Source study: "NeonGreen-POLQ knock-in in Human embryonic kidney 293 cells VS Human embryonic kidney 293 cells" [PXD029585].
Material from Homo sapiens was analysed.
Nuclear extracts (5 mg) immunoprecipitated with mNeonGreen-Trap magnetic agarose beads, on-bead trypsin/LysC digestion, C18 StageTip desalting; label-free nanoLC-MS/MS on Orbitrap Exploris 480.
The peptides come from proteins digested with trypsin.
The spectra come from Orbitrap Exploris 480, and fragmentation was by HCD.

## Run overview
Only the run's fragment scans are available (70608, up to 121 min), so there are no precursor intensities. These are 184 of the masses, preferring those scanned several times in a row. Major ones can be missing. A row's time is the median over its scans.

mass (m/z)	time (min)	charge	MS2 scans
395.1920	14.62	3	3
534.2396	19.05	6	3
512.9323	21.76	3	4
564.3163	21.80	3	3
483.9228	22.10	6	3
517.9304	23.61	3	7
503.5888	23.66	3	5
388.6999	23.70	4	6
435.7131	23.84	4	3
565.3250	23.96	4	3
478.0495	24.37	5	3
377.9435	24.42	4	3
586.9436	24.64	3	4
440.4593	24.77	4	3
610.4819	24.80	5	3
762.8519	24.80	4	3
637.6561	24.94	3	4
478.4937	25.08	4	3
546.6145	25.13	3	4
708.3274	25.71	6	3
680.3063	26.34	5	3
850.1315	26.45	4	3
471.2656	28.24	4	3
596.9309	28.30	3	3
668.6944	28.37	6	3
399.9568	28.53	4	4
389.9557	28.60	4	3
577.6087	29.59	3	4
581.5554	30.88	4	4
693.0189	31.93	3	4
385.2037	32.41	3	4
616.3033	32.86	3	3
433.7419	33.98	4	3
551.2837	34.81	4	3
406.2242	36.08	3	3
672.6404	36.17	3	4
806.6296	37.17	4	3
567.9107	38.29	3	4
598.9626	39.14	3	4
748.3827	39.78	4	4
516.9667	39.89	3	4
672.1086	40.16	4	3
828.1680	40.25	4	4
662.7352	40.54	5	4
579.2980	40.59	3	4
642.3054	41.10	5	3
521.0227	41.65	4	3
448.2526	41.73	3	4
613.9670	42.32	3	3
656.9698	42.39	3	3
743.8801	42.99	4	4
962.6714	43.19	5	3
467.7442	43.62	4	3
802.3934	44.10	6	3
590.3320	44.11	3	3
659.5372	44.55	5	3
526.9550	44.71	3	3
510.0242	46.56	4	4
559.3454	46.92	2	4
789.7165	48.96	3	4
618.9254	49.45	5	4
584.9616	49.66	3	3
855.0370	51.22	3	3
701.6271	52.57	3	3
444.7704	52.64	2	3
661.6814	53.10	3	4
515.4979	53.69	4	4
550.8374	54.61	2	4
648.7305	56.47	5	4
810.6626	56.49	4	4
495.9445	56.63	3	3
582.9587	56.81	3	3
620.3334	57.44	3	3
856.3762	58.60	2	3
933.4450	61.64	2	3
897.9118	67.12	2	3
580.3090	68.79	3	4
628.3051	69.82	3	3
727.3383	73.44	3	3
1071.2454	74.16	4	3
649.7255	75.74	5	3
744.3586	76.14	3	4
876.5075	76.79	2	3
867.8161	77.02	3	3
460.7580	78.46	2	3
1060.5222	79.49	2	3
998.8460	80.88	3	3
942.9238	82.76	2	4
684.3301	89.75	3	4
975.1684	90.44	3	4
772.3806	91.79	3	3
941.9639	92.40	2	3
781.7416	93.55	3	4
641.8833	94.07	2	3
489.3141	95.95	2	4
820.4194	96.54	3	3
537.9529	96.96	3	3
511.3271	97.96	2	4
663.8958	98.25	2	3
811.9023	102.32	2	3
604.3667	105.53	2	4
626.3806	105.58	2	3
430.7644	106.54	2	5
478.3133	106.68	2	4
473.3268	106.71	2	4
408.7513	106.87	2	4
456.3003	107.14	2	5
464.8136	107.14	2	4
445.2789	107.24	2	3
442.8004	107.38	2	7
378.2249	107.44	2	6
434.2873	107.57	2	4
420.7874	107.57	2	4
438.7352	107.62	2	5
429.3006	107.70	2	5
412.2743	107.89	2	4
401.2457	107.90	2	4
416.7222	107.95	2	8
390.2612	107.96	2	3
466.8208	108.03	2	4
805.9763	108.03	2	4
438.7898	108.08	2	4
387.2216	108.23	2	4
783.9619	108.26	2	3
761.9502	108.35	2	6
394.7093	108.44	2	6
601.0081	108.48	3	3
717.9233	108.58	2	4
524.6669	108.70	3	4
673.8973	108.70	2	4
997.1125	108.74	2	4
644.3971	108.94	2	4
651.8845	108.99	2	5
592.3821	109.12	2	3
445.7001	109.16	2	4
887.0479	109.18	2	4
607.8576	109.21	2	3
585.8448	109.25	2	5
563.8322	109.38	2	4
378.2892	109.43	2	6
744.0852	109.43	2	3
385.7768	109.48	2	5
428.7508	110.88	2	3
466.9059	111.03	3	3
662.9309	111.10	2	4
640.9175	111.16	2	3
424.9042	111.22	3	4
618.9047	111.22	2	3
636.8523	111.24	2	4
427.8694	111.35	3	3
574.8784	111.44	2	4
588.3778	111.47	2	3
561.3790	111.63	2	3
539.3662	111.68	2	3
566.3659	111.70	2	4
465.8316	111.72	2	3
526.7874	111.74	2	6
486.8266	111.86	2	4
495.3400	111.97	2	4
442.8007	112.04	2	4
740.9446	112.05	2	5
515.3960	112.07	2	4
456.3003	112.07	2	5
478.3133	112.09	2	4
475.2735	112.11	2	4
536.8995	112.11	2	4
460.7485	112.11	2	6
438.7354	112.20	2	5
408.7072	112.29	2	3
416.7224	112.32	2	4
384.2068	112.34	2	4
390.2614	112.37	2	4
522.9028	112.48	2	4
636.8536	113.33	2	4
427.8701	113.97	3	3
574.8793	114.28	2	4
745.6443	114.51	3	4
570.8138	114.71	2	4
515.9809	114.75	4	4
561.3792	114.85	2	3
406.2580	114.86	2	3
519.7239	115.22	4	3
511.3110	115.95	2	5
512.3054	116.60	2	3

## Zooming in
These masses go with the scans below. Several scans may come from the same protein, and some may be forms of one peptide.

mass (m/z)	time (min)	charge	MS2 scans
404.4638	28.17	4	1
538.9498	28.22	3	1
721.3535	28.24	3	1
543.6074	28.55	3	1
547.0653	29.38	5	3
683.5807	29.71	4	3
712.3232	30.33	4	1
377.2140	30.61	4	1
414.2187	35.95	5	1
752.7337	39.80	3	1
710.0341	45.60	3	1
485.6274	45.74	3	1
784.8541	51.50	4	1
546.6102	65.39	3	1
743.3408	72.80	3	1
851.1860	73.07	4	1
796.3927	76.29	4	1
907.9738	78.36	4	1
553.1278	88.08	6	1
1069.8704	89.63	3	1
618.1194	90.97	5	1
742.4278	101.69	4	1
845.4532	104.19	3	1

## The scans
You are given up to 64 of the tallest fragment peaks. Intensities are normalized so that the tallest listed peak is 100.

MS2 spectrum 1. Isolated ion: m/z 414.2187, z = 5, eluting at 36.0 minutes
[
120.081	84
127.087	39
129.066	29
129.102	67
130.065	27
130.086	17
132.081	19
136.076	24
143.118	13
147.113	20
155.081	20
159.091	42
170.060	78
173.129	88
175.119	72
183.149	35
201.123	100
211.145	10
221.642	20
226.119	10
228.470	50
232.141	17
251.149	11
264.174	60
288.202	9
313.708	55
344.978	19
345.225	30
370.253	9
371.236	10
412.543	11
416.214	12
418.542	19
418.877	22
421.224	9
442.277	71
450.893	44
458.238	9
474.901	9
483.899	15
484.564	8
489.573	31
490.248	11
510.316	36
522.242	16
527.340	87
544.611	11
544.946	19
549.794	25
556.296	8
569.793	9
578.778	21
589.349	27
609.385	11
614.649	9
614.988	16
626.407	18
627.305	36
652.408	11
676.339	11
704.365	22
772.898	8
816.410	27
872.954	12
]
Ions assigned: 175.119 = y1 +R; 232.141 = y2 +G; 345.225 = y3 +L; 442.277 = y4 +P; 221.642 = y4^2+; 589.349 = y5 +F; 704.365 = y6 +D; 421.224 = y7^2+ +H; 772.898 = y14^2+; 816.410 = y15^2+ +S; 544.611 = y15^3+; 872.954 = y16^2+ +L; 614.649 = y17^3+ +P; 129.066 = b2 +AG; 226.119 = b3 +P; 416.214 = b9^2+; 676.339 = b8-H2O; 569.793 = b12-NH3^2+; 120.081 = imm F; 544.946 = y15^3+ isotope; 614.988 = y17^3+ isotope
Matches:
- AGPPLSNGHRPAAHDFPLGR - 99%

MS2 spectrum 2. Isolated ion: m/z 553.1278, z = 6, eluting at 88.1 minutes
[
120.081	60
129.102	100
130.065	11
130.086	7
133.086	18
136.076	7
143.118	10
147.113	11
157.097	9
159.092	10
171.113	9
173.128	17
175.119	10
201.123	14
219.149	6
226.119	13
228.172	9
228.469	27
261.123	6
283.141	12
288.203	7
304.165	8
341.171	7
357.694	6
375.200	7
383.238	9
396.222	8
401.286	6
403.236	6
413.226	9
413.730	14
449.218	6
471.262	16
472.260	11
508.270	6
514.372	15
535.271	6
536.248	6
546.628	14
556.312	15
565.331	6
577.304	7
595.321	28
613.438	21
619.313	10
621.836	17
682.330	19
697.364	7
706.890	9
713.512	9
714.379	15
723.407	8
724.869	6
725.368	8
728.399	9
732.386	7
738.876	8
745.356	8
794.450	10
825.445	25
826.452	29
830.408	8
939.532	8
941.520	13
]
Ions assigned: 147.113 = y1 +K; 383.238 = y3 +HV; 595.321 = y5 +PD; 723.407 = y6 +K; 794.450 = y7 +A; 941.520 = y8 +F; 471.262 = y8^2+; 556.312 = y10^2+ +GI; 621.836 = y11^2+ +M; 706.890 = y13^2+ +GI; 546.628 = y15^3+ +PQ; 228.172 = b2 +VK; 619.313 = b5 +FED; 732.386 = b6 +I; 682.330 = b11^2+; 738.876 = b12^2+ +L; 129.102 = y1-H2O; 130.086 = y1-NH3; 577.304 = y5-H2O; 714.379 = b6-H2O; 357.694 = b6-H2O^2+; 830.408 = b14-NH3^2+; 283.141 = internal-PQG; 396.222 = internal-PQGI; 449.218 = internal-MGIF; 120.081 = imm F; 159.092 = imm W
Matches:
- VKFEDIKDWSDLVTPQGIMGIFAKPDHVK - 99%
Likely interfering peptide: GVFVQSVLPYFVATK, charge 3, m/z 552.31; its peaks: 157.097 = b2; 304.165 = b3; 403.236 = b4; 565.331 = y5; 728.399 = y6; 825.445 = y7

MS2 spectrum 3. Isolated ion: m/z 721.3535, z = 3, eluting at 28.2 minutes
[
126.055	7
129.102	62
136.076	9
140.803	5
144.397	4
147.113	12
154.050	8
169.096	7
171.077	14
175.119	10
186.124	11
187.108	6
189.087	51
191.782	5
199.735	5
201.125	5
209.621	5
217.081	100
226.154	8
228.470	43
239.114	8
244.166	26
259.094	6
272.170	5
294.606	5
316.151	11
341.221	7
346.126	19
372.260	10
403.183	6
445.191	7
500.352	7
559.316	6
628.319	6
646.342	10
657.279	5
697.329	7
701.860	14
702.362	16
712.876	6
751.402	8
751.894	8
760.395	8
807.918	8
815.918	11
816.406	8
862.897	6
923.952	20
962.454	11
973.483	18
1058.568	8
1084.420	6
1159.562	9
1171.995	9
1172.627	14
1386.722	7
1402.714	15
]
Ions assigned: 147.113 = y1 +K; 244.166 = y2 +P; 372.260 = y3 +K; 500.352 = y4 +K; 1058.568 = y10; 1172.627 = y11 +N; 1402.714 = y13 +TE; 701.860 = y13^2+; 751.402 = y14^2+ +V; 815.918 = y15^2+ +E; 923.952 = y17^2+ +SE; 973.483 = y18^2+ +V; 217.081 = b2 +SE; 316.151 = b3 +V; 403.183 = b4 +S; 129.102 = y1-H2O; 226.154 = y2-H2O; 189.087 = a2; 169.096 = internal-VS-H2O; 187.108 = internal-VS; 201.125 = internal-VT; 259.094 = internal-EE; 346.126 = internal-SEE; 445.191 = internal-EVSE; 702.362 = y13^2+ isotope
Matches:
- SEVSEEVTENGTEEAAKKPK - 99%

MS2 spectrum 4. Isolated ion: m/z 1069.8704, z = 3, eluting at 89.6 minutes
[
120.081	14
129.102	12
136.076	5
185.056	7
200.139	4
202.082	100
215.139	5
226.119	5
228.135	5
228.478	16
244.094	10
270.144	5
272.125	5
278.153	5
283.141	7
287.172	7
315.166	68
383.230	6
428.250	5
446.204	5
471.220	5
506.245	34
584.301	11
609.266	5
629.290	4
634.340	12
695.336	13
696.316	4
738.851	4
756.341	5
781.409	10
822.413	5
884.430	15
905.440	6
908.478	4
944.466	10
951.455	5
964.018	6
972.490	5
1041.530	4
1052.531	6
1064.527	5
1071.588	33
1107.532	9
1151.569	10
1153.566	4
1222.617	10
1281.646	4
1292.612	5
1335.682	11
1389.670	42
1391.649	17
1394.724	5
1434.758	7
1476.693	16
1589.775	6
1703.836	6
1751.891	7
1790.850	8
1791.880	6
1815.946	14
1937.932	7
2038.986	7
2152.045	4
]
Ions assigned: 278.153 = y2 +MK; 506.245 = y4 +PM; 634.340 = y5 +K; 781.409 = y6 +F; 944.466 = y7 +Y; 1107.532 = y8 +Y; 1292.612 = y10 +GQ; 1389.670 = y11 +P; 695.336 = y11^2+; 1476.693 = y12 +S; 738.851 = y12^2+; 1589.775 = y13 +L; 1703.836 = y14 +N; 1790.850 = y15 +S; 1937.932 = y16 +F; 2038.986 = y17 +T; 2152.045 = y18 +L; 202.082 = b2 +SN; 315.166 = b3 +L; 428.250 = b4 +L; 129.102 = y1-H2O; 185.056 = b2-NH3; 287.172 = a3; 200.139 = internal-NL-CO; 215.139 = internal-LT; 228.135 = internal-NL; 244.094 = internal-QD; 283.141 = internal-PGQ; 446.204 = internal-PGQY; 609.266 = internal-PGQYY; 120.081 = imm F; 136.076 = imm Y
Matches:
- SNLLTQDNGILTFSNLSPGQYYFKPMMK - 99%

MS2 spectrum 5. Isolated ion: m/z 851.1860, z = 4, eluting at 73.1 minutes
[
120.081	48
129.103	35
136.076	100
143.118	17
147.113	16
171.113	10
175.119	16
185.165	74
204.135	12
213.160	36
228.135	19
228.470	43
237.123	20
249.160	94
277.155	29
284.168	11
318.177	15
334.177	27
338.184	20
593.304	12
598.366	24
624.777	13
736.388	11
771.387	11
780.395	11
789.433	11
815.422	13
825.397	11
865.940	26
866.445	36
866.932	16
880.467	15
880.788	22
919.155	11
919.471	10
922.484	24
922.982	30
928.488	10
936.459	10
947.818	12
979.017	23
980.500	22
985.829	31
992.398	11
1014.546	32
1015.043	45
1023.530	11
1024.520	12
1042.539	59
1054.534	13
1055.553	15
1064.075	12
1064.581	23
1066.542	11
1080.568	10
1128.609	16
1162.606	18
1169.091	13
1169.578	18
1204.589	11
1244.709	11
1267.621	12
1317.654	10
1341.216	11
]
Ions assigned: 147.113 = y1 +K; 204.135 = y2 +G; 318.177 = y3 +N; 593.304 = y5 +FQ; 789.433 = y7 +PV; 928.488 = y16^2+; 880.467 = y24^3+; 947.818 = y26^3+ +SD; 985.829 = y27^3+ +N; 1023.530 = y28^3+ +I; 1042.539 = y29^3+ +G; 277.155 = b2 +YL; 334.177 = b3 +G; 129.103 = y1-H2O; 919.471 = y16-H2O^2+; 249.160 = a2; 120.081 = imm F; 136.076 = imm Y
Matches:
- YLGINSDGLVVGRSDAIGPREQWEPVFQNGK - 90%

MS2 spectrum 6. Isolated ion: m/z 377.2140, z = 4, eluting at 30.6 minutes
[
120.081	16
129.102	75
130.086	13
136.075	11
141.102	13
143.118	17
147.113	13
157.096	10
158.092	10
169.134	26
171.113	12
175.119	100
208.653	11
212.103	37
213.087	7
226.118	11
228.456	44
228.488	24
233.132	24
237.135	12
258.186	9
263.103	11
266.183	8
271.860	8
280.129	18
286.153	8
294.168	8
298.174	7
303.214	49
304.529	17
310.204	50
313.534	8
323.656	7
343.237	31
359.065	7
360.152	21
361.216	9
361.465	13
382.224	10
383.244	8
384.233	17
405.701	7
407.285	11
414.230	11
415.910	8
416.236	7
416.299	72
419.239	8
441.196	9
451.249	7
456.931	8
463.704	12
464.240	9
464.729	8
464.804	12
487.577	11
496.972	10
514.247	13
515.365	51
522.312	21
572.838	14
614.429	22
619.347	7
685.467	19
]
Ions assigned: 175.119 = y1 +R; 303.214 = y2 +K; 416.299 = y3 +L; 208.653 = y3^2+; 515.365 = y4 +V; 258.186 = y4^2+; 614.429 = y5 +V; 685.467 = y6 +A; 343.237 = y6^2+; 407.285 = y7^2+ +K; 271.860 = y7^3+; 464.804 = y8^2+ +D; 310.204 = y8^3+; 522.312 = y9^2+ +D; 572.838 = y10^2+ +T; 382.224 = y10^3+; 415.910 = y11^3+ +T; 158.092 = y1-NH3; 298.174 = b3-CH4SO; 514.247 = b5-CH4SO; 233.132 = a2; 361.216 = prec-CH4SO^4+; 143.118 = internal-AV-CO; 171.113 = internal-AV; 361.465 = prec-CH4SO^4+ isotope
Matches:
- M[+15.9949]LTTDDKAVVLKR - 99%

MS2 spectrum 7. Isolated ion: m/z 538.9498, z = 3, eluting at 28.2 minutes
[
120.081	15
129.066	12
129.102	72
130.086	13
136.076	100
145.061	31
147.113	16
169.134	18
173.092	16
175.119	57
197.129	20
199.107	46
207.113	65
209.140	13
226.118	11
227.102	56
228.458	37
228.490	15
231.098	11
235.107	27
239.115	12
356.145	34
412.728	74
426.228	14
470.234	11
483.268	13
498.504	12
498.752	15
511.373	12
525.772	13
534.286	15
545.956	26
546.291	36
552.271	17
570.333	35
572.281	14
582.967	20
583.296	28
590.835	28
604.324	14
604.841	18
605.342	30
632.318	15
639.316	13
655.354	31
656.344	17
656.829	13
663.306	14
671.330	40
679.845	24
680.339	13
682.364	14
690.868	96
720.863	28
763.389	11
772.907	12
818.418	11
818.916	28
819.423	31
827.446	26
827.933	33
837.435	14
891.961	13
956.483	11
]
Ions assigned: 175.119 = y1 +R; 412.728 = y6^2+; 470.234 = y7^2+ +D; 534.286 = y8^2+ +K; 590.835 = y9^2+ +L; 655.354 = y10^2+ +E; 690.868 = y11^2+ +A; 235.107 = b2 +AY; 656.344 = b11^2+; 720.863 = b12^2+ +E; 525.772 = y8-NH3^2+; 682.364 = y11-NH3^2+; 763.389 = y12-H2O^2+; 207.113 = a2; 136.076 = imm Y
Matches:
- AYAELKDLRNHER - 99%

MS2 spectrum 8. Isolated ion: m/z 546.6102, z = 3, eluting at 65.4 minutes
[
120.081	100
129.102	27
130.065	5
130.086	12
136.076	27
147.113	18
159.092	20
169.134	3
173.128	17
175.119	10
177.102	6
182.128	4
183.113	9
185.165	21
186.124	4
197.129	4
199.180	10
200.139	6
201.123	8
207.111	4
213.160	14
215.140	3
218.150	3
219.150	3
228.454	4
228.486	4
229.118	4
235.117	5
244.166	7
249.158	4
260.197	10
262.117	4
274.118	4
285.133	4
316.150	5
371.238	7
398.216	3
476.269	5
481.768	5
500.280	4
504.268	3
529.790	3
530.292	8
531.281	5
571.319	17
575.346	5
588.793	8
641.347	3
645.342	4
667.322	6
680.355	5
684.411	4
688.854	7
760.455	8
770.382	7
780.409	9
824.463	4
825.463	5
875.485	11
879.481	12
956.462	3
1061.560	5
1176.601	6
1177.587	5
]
Ions assigned: 147.113 = y1 +K; 260.197 = y2 +I; 476.269 = y4 +SE; 575.346 = y5 +V; 760.455 = y7 +GK; 875.485 = y8 +D; 1061.560 = y9 +W; 531.281 = y9^2+; 1176.601 = y10 +D; 588.793 = y10^2+; 645.342 = y11^2+ +L; 688.854 = y12^2+ +S; 262.117 = b3 +GGF; 129.102 = y1-H2O; 130.086 = y1-NH3; 680.355 = y12-NH3^2+; 173.128 = internal-SL-CO; 183.113 = internal-SL-H2O; 186.124 = internal-GK; 201.123 = internal-SL; 229.118 = internal-LD; 316.150 = internal-SLD; 120.081 = imm F; 159.092 = imm W
Matches:
- GGFSLDWDGKVSEIK - 99%
Likely interfering peptide: FHLATAEWIAEPVR, charge 3, m/z 547.29; its peaks: 175.119 = y1; 285.133 = b2; 371.238 = y3; 398.216 = b3; 500.280 = y4; 571.319 = y5; 770.382 = b7; 956.462 = b8

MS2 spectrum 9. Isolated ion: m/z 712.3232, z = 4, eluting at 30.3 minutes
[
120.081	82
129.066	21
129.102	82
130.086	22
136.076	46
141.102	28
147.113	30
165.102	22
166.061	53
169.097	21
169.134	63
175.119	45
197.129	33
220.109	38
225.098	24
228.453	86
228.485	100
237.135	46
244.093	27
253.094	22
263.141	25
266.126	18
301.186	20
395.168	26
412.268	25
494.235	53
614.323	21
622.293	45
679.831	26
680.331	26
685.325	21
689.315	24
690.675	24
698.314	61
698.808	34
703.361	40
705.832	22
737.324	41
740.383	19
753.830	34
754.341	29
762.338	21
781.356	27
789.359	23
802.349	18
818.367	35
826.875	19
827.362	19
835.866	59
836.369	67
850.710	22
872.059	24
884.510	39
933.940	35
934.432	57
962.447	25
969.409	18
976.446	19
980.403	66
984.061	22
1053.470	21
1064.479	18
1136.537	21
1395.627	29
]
Ions assigned: 147.113 = y1 +K; 412.268 = y3 +HK; 614.323 = y5 +SD; 1136.537 = y10; 1395.627 = y13 +GSD; 698.314 = y13^2+; 762.338 = y14^2+ +Q; 835.866 = y15^2+ +F; 933.940 = y17^2+ +PV; 266.126 = b2 +HQ; 395.168 = b3 +E; 494.235 = b4 +V; 622.293 = b5 +Q; 737.324 = b6 +D; 980.403 = b8 +QD; 129.102 = y1-H2O; 130.086 = y1-NH3; 689.315 = y13-H2O^2+; 753.830 = y14-NH3^2+; 826.875 = y15-H2O^2+; 827.362 = y15-NH3^2+; 789.359 = b14-H2O^2+; 120.081 = imm F; 136.076 = imm Y; 836.369 = y15^2+ isotope
Matches:
- HQEVQDQDPVFQGSDSSGYQSDHKK - 99%

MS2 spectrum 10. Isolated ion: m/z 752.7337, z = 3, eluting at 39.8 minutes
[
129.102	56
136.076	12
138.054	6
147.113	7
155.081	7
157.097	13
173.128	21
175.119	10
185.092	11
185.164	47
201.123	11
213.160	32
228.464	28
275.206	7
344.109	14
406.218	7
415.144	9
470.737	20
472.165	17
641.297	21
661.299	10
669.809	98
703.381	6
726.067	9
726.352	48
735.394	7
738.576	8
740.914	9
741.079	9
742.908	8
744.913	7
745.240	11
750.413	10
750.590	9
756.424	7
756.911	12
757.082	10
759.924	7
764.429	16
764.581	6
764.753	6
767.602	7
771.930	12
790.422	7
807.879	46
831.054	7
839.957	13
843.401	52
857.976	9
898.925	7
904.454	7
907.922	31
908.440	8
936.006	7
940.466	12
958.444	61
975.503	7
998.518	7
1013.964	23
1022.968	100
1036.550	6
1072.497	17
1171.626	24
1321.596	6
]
Ions assigned: 147.113 = y1 +K; 275.206 = y2 +K; 975.503 = y9; 1171.626 = y11 +PV; 857.976 = y17^2+; 936.006 = y19^2+ +GV; 1036.550 = y21^2+ +SN; 185.092 = b2 +SP; 129.102 = y1-H2O; 157.097 = a2
Matches:
- SPSNGVGSLASKPVDVASDNVKK - 90%

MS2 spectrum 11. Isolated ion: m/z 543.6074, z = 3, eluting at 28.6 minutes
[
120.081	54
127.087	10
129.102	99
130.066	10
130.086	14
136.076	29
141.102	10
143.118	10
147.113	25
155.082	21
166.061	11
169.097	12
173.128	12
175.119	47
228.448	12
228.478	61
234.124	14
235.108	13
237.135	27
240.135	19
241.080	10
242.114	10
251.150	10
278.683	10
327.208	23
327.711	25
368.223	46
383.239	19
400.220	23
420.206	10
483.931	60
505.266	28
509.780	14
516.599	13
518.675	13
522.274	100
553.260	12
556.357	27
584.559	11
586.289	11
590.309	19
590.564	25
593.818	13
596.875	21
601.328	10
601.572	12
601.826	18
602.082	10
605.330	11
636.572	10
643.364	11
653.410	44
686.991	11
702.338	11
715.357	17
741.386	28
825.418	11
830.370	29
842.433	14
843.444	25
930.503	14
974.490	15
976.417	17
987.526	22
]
Ions assigned: 175.119 = y1 +R; 400.220 = y6^2+; 505.266 = y12^3+; 715.357 = b6; 830.370 = b7 +D; 368.223 = y6-CH4SO^2+; 235.108 = a2; 522.274 = prec-CH4SO^3+; 120.081 = imm F
Matches:
- DFRQPADLAM[+15.9949]HRR - 90%

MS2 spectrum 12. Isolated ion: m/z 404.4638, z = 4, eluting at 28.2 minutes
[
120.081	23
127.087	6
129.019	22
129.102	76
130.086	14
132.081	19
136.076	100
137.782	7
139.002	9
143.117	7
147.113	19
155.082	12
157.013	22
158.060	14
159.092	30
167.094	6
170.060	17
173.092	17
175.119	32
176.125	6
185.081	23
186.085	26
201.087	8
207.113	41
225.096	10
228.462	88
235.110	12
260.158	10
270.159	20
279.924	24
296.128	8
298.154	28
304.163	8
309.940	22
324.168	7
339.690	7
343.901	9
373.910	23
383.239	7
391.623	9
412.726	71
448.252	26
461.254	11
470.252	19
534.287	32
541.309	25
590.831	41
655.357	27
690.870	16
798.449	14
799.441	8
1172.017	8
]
The same neutral mass as scan 7, in a different charge state and at about the same time. Shared peaks include scan 7's b2, y1, y6^2+, y8^2+, y9^2+, y10^2+ and y11^2+.
Ions assigned: 175.119 = y1 +R; 304.163 = y2 +E; 412.726 = y6^2+; 534.287 = y8^2+ +KD; 590.831 = y9^2+ +L; 655.357 = y10^2+ +E; 690.870 = y11^2+ +A; 235.110 = b2 +AY; 207.113 = a2; 136.076 = imm Y
Matches:
- AYAELKDLRNHER - 99%

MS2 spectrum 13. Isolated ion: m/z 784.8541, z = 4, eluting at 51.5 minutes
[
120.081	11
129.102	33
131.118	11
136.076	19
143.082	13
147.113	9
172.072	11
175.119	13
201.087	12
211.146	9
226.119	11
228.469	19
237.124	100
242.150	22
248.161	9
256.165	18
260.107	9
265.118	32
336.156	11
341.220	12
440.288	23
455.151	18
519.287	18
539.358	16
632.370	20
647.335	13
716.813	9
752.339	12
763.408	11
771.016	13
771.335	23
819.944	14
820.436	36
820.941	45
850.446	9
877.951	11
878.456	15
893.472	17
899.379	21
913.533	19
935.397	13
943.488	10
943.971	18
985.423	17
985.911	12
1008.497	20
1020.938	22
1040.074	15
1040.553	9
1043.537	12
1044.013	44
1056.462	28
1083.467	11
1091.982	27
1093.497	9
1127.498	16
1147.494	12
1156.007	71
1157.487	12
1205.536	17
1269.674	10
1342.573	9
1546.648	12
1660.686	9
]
Ions assigned: 147.113 = y1 +K; 519.287 = y4 +SER; 632.370 = y5 +L; 1342.573 = y12; 1546.648 = y14 +GF; 1660.686 = y15 +N; 899.379 = y16^2+ +H; 985.423 = y18^2+ +TA; 1020.938 = y19^2+ +A; 1056.462 = y20^2+ +A; 1091.982 = y21^2+ +A; 1127.498 = y22^2+ +A; 1156.007 = y23^2+ +G; 771.016 = y23^3+; 1205.536 = y24^2+ +V; 143.082 = b2 +AA; 256.165 = b3 +I; 1093.497 = b24^2+; 129.102 = y1-H2O; 1083.467 = y21-NH3^2+; 1147.494 = y23-NH3^2+; 120.081 = imm F
Matches:
- AAIQGNGDVGAAAATAHNGFSCSNCS[-18.0106]M[+15.9949]LSERK - 35%
- AAIQGNGDVGAAAATAHNGFSCS[-18.0106]NCSM[+15.9949]LSERK - 25%
- AAIQGNGDVGAAAATAHNGFS[-18.0106]CSNCSM[+15.9949]LSERK - 25%

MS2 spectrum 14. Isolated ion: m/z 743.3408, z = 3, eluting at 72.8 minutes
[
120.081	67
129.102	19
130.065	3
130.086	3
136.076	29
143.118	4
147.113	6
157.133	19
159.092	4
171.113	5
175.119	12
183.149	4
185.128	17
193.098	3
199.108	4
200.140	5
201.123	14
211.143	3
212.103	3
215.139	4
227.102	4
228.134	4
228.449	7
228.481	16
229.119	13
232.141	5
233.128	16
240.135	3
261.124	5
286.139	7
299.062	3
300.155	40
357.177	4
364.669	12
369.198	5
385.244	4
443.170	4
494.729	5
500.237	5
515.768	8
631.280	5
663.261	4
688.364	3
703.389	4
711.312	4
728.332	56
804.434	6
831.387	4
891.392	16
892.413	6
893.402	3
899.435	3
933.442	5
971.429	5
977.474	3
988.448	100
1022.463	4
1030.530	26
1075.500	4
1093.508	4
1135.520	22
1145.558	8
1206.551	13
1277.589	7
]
Ions assigned: 175.119 = y1 +R; 232.141 = y2 +G; 369.198 = y3 +H; 500.237 = y4 +M; 631.280 = y5 +M; 728.332 = y6 +P; 364.669 = y6^2+; 891.392 = y7 +Y; 988.448 = y8 +P; 494.729 = y8^2+; 1135.520 = y9 +F; 1206.551 = y10 +A; 1277.589 = y11 +A; 185.128 = b2 +LA; 300.155 = b3 +D; 1022.463 = b11; 1093.508 = b12 +A; 711.312 = y6-NH3; 971.429 = y8-NH3; 1075.500 = b12-H2O; 157.133 = a2; 143.118 = internal-LG-CO; 171.113 = internal-LG; 201.123 = internal-DL-CO; 229.119 = internal-DL; 233.128 = internal-PY-CO; 261.124 = internal-PY; 286.139 = internal-DLG; 357.177 = internal-ADLG; 120.081 = imm F; 136.076 = imm Y
Matches:
- LADLGYGCGTAAFPYPMMHGR - 99%

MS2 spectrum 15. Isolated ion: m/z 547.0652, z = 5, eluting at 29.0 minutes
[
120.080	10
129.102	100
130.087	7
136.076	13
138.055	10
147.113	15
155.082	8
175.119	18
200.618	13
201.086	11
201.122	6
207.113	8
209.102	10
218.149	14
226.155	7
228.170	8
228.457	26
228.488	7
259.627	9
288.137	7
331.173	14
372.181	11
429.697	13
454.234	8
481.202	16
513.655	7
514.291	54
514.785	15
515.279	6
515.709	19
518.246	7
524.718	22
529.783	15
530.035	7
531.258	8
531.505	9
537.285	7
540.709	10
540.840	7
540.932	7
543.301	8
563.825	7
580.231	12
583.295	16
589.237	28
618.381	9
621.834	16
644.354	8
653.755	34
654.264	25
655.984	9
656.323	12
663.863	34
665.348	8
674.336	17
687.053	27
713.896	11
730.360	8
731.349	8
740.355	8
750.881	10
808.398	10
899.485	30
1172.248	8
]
Ions assigned: 147.113 = y1 +K; 218.149 = y2 +A; 674.336 = y6; 899.485 = y8 +PK; 514.291 = y9^2+ +K; 563.825 = y10^2+ +V; 663.863 = y12^2+ +AE; 209.102 = b2 +HA; 518.246 = b5 +ATH; 259.627 = b5^2+; 288.137 = b6^2+ +G; 372.181 = b8^2+ +PA; 429.697 = b9^2+ +D; 481.202 = b10^2+ +C; 524.718 = b11^2+ +S; 589.237 = b12^2+ +E; 653.755 = b13^2+ +E; 129.102 = y1-H2O; 130.087 = y1-NH3; 201.122 = y2-NH3; 656.323 = y6-H2O; 515.709 = b11-H2O^2+; 580.231 = b12-H2O^2+; 155.082 = internal-GP; 201.086 = internal-AE; 226.155 = internal-KP; 228.170 = internal-VK
Matches:
- HAATHGPADCSEEVAEVKPKPETEAK - 99%

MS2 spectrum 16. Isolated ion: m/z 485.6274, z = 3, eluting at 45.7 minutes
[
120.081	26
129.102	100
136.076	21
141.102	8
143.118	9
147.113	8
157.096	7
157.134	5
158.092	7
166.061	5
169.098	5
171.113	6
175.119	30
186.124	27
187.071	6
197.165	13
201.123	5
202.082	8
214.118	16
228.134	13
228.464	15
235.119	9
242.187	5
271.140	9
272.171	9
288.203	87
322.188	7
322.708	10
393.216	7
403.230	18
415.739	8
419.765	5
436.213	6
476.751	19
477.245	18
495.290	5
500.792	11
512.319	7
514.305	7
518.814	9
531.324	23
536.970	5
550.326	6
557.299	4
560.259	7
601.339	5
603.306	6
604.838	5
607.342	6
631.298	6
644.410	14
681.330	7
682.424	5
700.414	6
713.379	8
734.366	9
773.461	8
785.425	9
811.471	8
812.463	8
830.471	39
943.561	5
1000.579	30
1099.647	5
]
Ions assigned: 175.119 = y1 +R; 288.203 = y2 +I; 403.230 = y3 +D; 531.324 = y4 +K; 644.410 = y5 +I; 322.708 = y5^2+; 830.471 = y7 +GE; 415.739 = y7^2+; 943.561 = y8 +I; 1000.579 = y9 +G; 500.792 = y9^2+; 1099.647 = y10 +V; 550.326 = y10^2+; 607.342 = y11^2+ +N; 242.187 = b2 +KI; 512.319 = b5 +NVG; 682.424 = b7 +IG; 811.471 = b8 +E; 158.092 = y1-NH3; 812.463 = y7-H2O; 495.290 = b5-NH3; 129.102 = internal-VG-CO; 143.118 = internal-GI-CO; 157.096 = internal-VG; 171.113 = internal-GI; 186.124 = internal-NV-CO; 187.071 = internal-GE; 214.118 = internal-NV; 228.134 = internal-IN; 271.140 = internal-NVG
Matches:
- KINVGIGEIKDIR - 99%

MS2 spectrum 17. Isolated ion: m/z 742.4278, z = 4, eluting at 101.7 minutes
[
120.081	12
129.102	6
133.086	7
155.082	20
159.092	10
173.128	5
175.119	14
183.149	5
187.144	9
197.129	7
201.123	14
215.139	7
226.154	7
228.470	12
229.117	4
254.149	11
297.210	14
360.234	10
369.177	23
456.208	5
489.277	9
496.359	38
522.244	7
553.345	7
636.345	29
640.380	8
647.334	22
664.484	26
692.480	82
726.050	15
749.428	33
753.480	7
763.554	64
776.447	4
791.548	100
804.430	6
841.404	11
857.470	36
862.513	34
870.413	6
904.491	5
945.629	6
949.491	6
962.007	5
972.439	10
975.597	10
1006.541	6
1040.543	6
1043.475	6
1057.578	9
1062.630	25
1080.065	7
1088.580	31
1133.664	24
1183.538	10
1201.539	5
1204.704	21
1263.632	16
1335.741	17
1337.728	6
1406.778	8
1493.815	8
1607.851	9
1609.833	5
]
Ions assigned: 175.119 = y1 +R; 360.234 = y3 +GK; 489.277 = y4 +E; 636.345 = y5 +F; 749.428 = y6 +L; 862.513 = y7 +L; 975.597 = y8 +I; 1062.630 = y9 +S; 1133.664 = y10 +A; 1204.704 = y11 +A; 1335.741 = y12 +M; 1406.778 = y13 +A; 1493.815 = y14 +S; 1607.851 = y15 +N; 804.430 = y15^2+; 904.491 = y17^2+ +SL; 962.007 = y18^2+ +D; 1088.580 = y21^2+ +PGV; 726.050 = y21^3+; 496.359 = b4; 297.210 = b5^2+ +P; 692.480 = b6 +V; 791.548 = b7 +V; 945.629 = b9 +PG; 1080.065 = y21-NH3^2+; 664.484 = a6; 763.554 = a7; 155.082 = internal-PG; 173.128 = internal-SL-CO; 197.129 = internal-PV; 201.123 = internal-SL; 254.149 = internal-VPG; 369.177 = internal-PGVD; 456.208 = internal-PGVDS; 120.081 = imm F
Matches:
- RLLIPVVPGVDSLNSAMAASILLFEGKR - 99%

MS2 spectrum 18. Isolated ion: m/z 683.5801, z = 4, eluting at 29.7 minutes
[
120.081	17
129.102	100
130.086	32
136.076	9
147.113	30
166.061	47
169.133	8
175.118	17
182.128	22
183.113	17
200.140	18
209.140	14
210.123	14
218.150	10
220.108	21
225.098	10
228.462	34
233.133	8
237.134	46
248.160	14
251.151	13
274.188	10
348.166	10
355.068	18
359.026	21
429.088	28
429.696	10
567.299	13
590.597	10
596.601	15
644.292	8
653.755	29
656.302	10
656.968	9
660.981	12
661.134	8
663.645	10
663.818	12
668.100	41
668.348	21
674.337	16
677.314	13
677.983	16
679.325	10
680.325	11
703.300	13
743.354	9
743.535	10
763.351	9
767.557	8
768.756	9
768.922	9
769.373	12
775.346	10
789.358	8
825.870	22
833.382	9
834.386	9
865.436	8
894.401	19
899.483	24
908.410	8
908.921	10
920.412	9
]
Same neutral mass as scan 15, at another charge. Shared peaks include scan 15's b9^2+, b13^2+, y1, y2, y6 and y8.
Ions assigned: 147.113 = y1 +K; 218.150 = y2 +A; 674.337 = y6; 899.483 = y8 +PK; 663.645 = y18^3+; 743.354 = b8; 429.696 = b9^2+ +D; 653.755 = b13^2+; 703.300 = b14^2+ +V; 129.102 = y1-H2O; 130.086 = y1-NH3; 200.140 = y2-H2O; 768.922 = y14-H2O^2+; 908.410 = b18-NH3^2+; 679.325 = prec-NH3^4+
Matches:
- HAATHGPADCSEEVAEVKPKPETEAK - 90%

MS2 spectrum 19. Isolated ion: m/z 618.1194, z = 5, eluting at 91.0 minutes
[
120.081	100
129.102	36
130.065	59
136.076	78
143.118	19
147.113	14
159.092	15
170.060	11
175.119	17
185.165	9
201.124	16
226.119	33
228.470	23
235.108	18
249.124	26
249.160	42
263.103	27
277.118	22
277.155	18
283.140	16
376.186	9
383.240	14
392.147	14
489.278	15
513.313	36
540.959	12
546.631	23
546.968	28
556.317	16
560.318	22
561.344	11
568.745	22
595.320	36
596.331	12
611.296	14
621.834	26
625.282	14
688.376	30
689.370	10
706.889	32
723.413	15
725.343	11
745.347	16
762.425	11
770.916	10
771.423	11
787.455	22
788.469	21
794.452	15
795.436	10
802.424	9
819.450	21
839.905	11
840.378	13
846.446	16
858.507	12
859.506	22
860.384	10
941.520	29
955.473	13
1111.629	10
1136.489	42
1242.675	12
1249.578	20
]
Relative to scan 2, this peptide measures about 227.16 Da lighter. Recurring here: that scan's y5, y6, y7, y8, y10^2+, y11^2+, y13^2+ and y15^3+. Moved by the same mass, divided by the ion's charge: scan 2's b5 to 392.147 (b3 here), b11^2+ to 568.745 (b9^2+ here), b12^2+ to 625.282 (b10^2+ here).
Ions assigned: 147.113 = y1 +K; 383.240 = y3 +HV; 595.320 = y5 +PD; 723.413 = y6 +K; 794.452 = y7 +A; 941.520 = y8 +F; 1111.629 = y10 +GI; 556.317 = y10^2+; 1242.675 = y11 +M; 621.834 = y11^2+; 706.889 = y13^2+ +GI; 770.916 = y14^2+ +Q; 819.450 = y15^2+ +P; 546.631 = y15^3+; 689.370 = y19^3+; 277.118 = b2 +FE; 392.147 = b3 +D; 1136.489 = b9; 568.745 = b9^2+; 1249.578 = b10 +L; 625.282 = b10^2+; 725.343 = b12^2+ +VT; 129.102 = y1-H2O; 249.124 = a2; 201.124 = internal-VT; 226.119 = internal-PQ; 283.140 = internal-PQG; 120.081 = imm F; 159.092 = imm W; 546.968 = y15^3+ isotope; 771.423 = y14^2+ isotope
Matches:
- FEDIKDWSDLVTPQGIMGIFAKPDHVK - 99%

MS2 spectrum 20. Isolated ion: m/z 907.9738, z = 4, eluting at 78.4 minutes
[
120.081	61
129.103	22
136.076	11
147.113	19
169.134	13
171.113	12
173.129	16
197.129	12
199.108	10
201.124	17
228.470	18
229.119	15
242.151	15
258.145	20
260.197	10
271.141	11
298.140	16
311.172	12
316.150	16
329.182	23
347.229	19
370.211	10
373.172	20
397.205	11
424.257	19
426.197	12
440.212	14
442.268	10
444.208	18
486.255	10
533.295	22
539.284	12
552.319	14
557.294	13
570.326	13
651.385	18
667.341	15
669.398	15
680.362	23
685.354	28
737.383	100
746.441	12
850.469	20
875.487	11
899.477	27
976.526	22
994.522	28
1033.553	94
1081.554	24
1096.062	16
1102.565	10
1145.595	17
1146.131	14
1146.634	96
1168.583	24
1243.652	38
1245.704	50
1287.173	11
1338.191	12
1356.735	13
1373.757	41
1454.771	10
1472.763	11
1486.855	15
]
Ions assigned: nothing assigned
Matches: unassigned

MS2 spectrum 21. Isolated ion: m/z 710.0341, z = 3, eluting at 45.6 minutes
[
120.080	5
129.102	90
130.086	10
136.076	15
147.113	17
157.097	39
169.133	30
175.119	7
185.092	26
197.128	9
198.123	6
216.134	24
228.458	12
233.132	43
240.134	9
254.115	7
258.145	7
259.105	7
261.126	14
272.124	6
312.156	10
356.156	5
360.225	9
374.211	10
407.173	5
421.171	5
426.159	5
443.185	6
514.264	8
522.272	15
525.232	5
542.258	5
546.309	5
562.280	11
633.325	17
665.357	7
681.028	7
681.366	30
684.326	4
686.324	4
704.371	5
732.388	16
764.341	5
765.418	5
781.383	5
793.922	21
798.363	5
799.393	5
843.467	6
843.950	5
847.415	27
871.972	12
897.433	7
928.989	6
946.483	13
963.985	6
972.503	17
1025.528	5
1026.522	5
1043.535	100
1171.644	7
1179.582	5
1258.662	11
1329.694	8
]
Relative to scan 10, the neutral mass is about 128.10 Da lighter. Shared peaks include scan 10's b2 and y1. Shifted by that mass, divided by the ion's charge: scan 10's y9 to 847.415 (y8 here), y11 to 1043.535 (y10 here), y17^2+ to 793.922 (y16^2+ here), y19^2+ to 871.972 (y18^2+ here), y21^2+ to 972.503 (y20^2+ here).
Ions assigned: 147.113 = y1 +K; 360.225 = y3 +NV; 562.280 = y5 +SD; 633.325 = y6 +A; 732.388 = y7 +V; 847.415 = y8 +D; 946.483 = y9 +V; 1043.535 = y10 +P; 522.272 = y10^2+; 1171.644 = y11 +K; 1258.662 = y12 +S; 1329.694 = y13 +A; 665.357 = y13^2+; 765.418 = y15^2+ +SL; 793.922 = y16^2+ +G; 843.467 = y17^2+ +V; 871.972 = y18^2+ +G; 928.989 = y19^2+ +N; 972.503 = y20^2+ +S; 681.028 = y21^3+ +P; 185.092 = b2 +SP; 272.124 = b3 +S; 443.185 = b5 +NG; 542.258 = b6 +V; 799.393 = b9 +GSL; 129.102 = y1-H2O; 130.086 = y1-NH3; 1025.528 = y10-H2O; 1026.522 = y10-NH3; 963.985 = y20-NH3^2+; 254.115 = b3-H2O; 426.159 = b5-NH3; 525.232 = b6-NH3; 781.383 = b9-H2O; 157.097 = a2; 514.264 = a6; 169.133 = internal-PV-CO; 197.128 = internal-PV; 198.123 = internal-SK-H2O; 216.134 = internal-SK; 240.134 = internal-GSL-H2O; 258.145 = internal-GSL; 259.105 = internal-SNG; 312.156 = internal-PVD; 356.156 = internal-PSNG
Matches:
- SPSNGVGSLASKPVDVASDNVK - 99%

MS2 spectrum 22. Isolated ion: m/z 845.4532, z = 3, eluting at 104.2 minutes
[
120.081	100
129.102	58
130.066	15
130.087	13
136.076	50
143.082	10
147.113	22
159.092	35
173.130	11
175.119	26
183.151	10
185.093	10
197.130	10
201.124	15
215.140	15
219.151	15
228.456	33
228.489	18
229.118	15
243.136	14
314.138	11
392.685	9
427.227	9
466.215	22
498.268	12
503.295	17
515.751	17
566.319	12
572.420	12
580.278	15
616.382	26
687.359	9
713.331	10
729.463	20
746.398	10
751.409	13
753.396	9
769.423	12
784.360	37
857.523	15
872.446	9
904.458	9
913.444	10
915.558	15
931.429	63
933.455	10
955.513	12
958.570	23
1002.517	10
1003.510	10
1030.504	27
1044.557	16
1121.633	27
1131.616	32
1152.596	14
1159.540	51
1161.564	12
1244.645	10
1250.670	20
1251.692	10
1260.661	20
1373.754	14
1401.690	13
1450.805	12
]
Ions assigned: nothing assigned
Matches: no peptide assigned

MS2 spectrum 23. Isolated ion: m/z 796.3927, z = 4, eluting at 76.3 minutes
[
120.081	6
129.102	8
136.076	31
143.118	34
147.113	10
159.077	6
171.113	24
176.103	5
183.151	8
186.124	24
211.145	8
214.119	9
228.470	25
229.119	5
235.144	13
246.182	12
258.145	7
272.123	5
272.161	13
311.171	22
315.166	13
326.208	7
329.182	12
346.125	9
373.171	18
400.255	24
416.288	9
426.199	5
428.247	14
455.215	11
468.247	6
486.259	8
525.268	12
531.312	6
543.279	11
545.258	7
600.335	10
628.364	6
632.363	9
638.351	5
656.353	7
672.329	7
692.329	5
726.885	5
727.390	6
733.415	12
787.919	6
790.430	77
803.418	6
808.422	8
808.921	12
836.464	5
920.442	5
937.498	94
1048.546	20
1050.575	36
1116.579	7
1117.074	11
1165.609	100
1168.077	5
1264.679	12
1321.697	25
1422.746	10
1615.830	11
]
Ions assigned: 726.885 = y13^2+; 1116.579 = y21^2+; 1168.077 = y22^2+ +C; 426.199 = b3 +YVY; 525.268 = b4 +V; 235.144 = a2; 120.081 = imm F; 136.076 = imm Y; 727.390 = y13^2+ isotope; 1117.074 = y21^2+ isotope
Matches:
- YVYVWHCPQGPGLETPLVADTSGAYFRR - 60%
Likely interfering peptide: NVTEDLVPIEDIPDVHPDLQK, charge 3, m/z 796.08; its peaks: 147.113 = y1; 214.119 = b2; 315.166 = b3; 600.335 = y5; 836.464 = y7; 1048.546 = y9; 1615.830 = y14

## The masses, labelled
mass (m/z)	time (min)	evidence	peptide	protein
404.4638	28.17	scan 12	AYAELKDLRNHER	ZNF668
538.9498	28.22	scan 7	AYAELKDLRNHER	ZNF668
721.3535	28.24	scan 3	SEVSEEVTENGTEEAAKKPK	POLR1F
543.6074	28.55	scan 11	DFRQPADLAM[+15.9949]HRR	ZNF668
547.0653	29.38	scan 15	HAATHGPADCSEEVAEVKPKPETEAK	ZNF668
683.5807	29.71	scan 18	HAATHGPADCSEEVAEVKPKPETEAK	ZNF668
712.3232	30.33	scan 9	HQEVQDQDPVFQGSDSSGYQSDHKK	POLR1F
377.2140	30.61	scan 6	M[+15.9949]LTTDDKAVVLKR	FOXRED1
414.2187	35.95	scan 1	AGPPLSNGHRPAAHDFPLGR	KLF4
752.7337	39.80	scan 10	SPSNGVGSLASKPVDVASDNVKK	TMEM38B
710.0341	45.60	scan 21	SPSNGVGSLASKPVDVASDNVK	TMEM38B
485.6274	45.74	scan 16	KINVGIGEIKDIR	WLS
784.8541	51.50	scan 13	AAIQGNGDVGAAAATAHNGFSCSNCS[-18.0106]M[+15.9949]LSERK (site uncertain)	SUN1
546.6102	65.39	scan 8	GGFSLDWDGKVSEIK	FOXRED1
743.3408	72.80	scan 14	LADLGYGCGTAAFPYPMMHGR	C5orf24
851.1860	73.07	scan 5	YLGINSDGLVVGRSDAIGPREQWEPVFQNGK	FRG1
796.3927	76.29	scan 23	YVYVWHCPQGPGLETPLVADTSGAYFRR (uncertain)	FOXRED1, if the peptide is right
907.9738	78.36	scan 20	unassigned	-
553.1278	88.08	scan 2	VKFEDIKDWSDLVTPQGIMGIFAKPDHVK	MRM3
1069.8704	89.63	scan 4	SNLLTQDNGILTFSNLSPGQYYFKPMMK	NOMO1 (or a close relative)
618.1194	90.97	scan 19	FEDIKDWSDLVTPQGIMGIFAKPDHVK	MRM3
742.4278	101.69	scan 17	RLLIPVVPGVDSLNSAMAASILLFEGKR	MRM3
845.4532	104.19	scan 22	unassigned	-

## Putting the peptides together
- Scans 2, 17 and 19: 3 peptides of rRNA methyltransferase 3, mitochondrial (MRM3, Q9HC36). These scans cover residues 168-196 and 377-404 of its 420 residues.
- Scans 3 and 9: 2 peptides of DNA-directed RNA polymerase I subunit RPA43 (POLR1F, Q3B726). These scans cover residues 208-227 and 284-308 of its 338 residues.
- Scans 6 and 8: 2 peptides of FAD-dependent oxidoreductase domain-containing protein 1 (FOXRED1, Q96CU9). These scans cover residues 24-38 and 253-265 of its 486 residues. Scan 23 may belong here too.
- Scans 7, 11, 12, 15 and 18: 3 peptides of Zinc finger protein 668 (ZNF668, Q96K58). These scans cover residues 40-65, 204-216 and 316-328 of its 619 residues.
- Scans 10 and 21: 2 peptides of Trimeric intracellular cation channel type B (TMEM38B, Q9NVV0). These scans cover residues 262-284 of its 291 residues.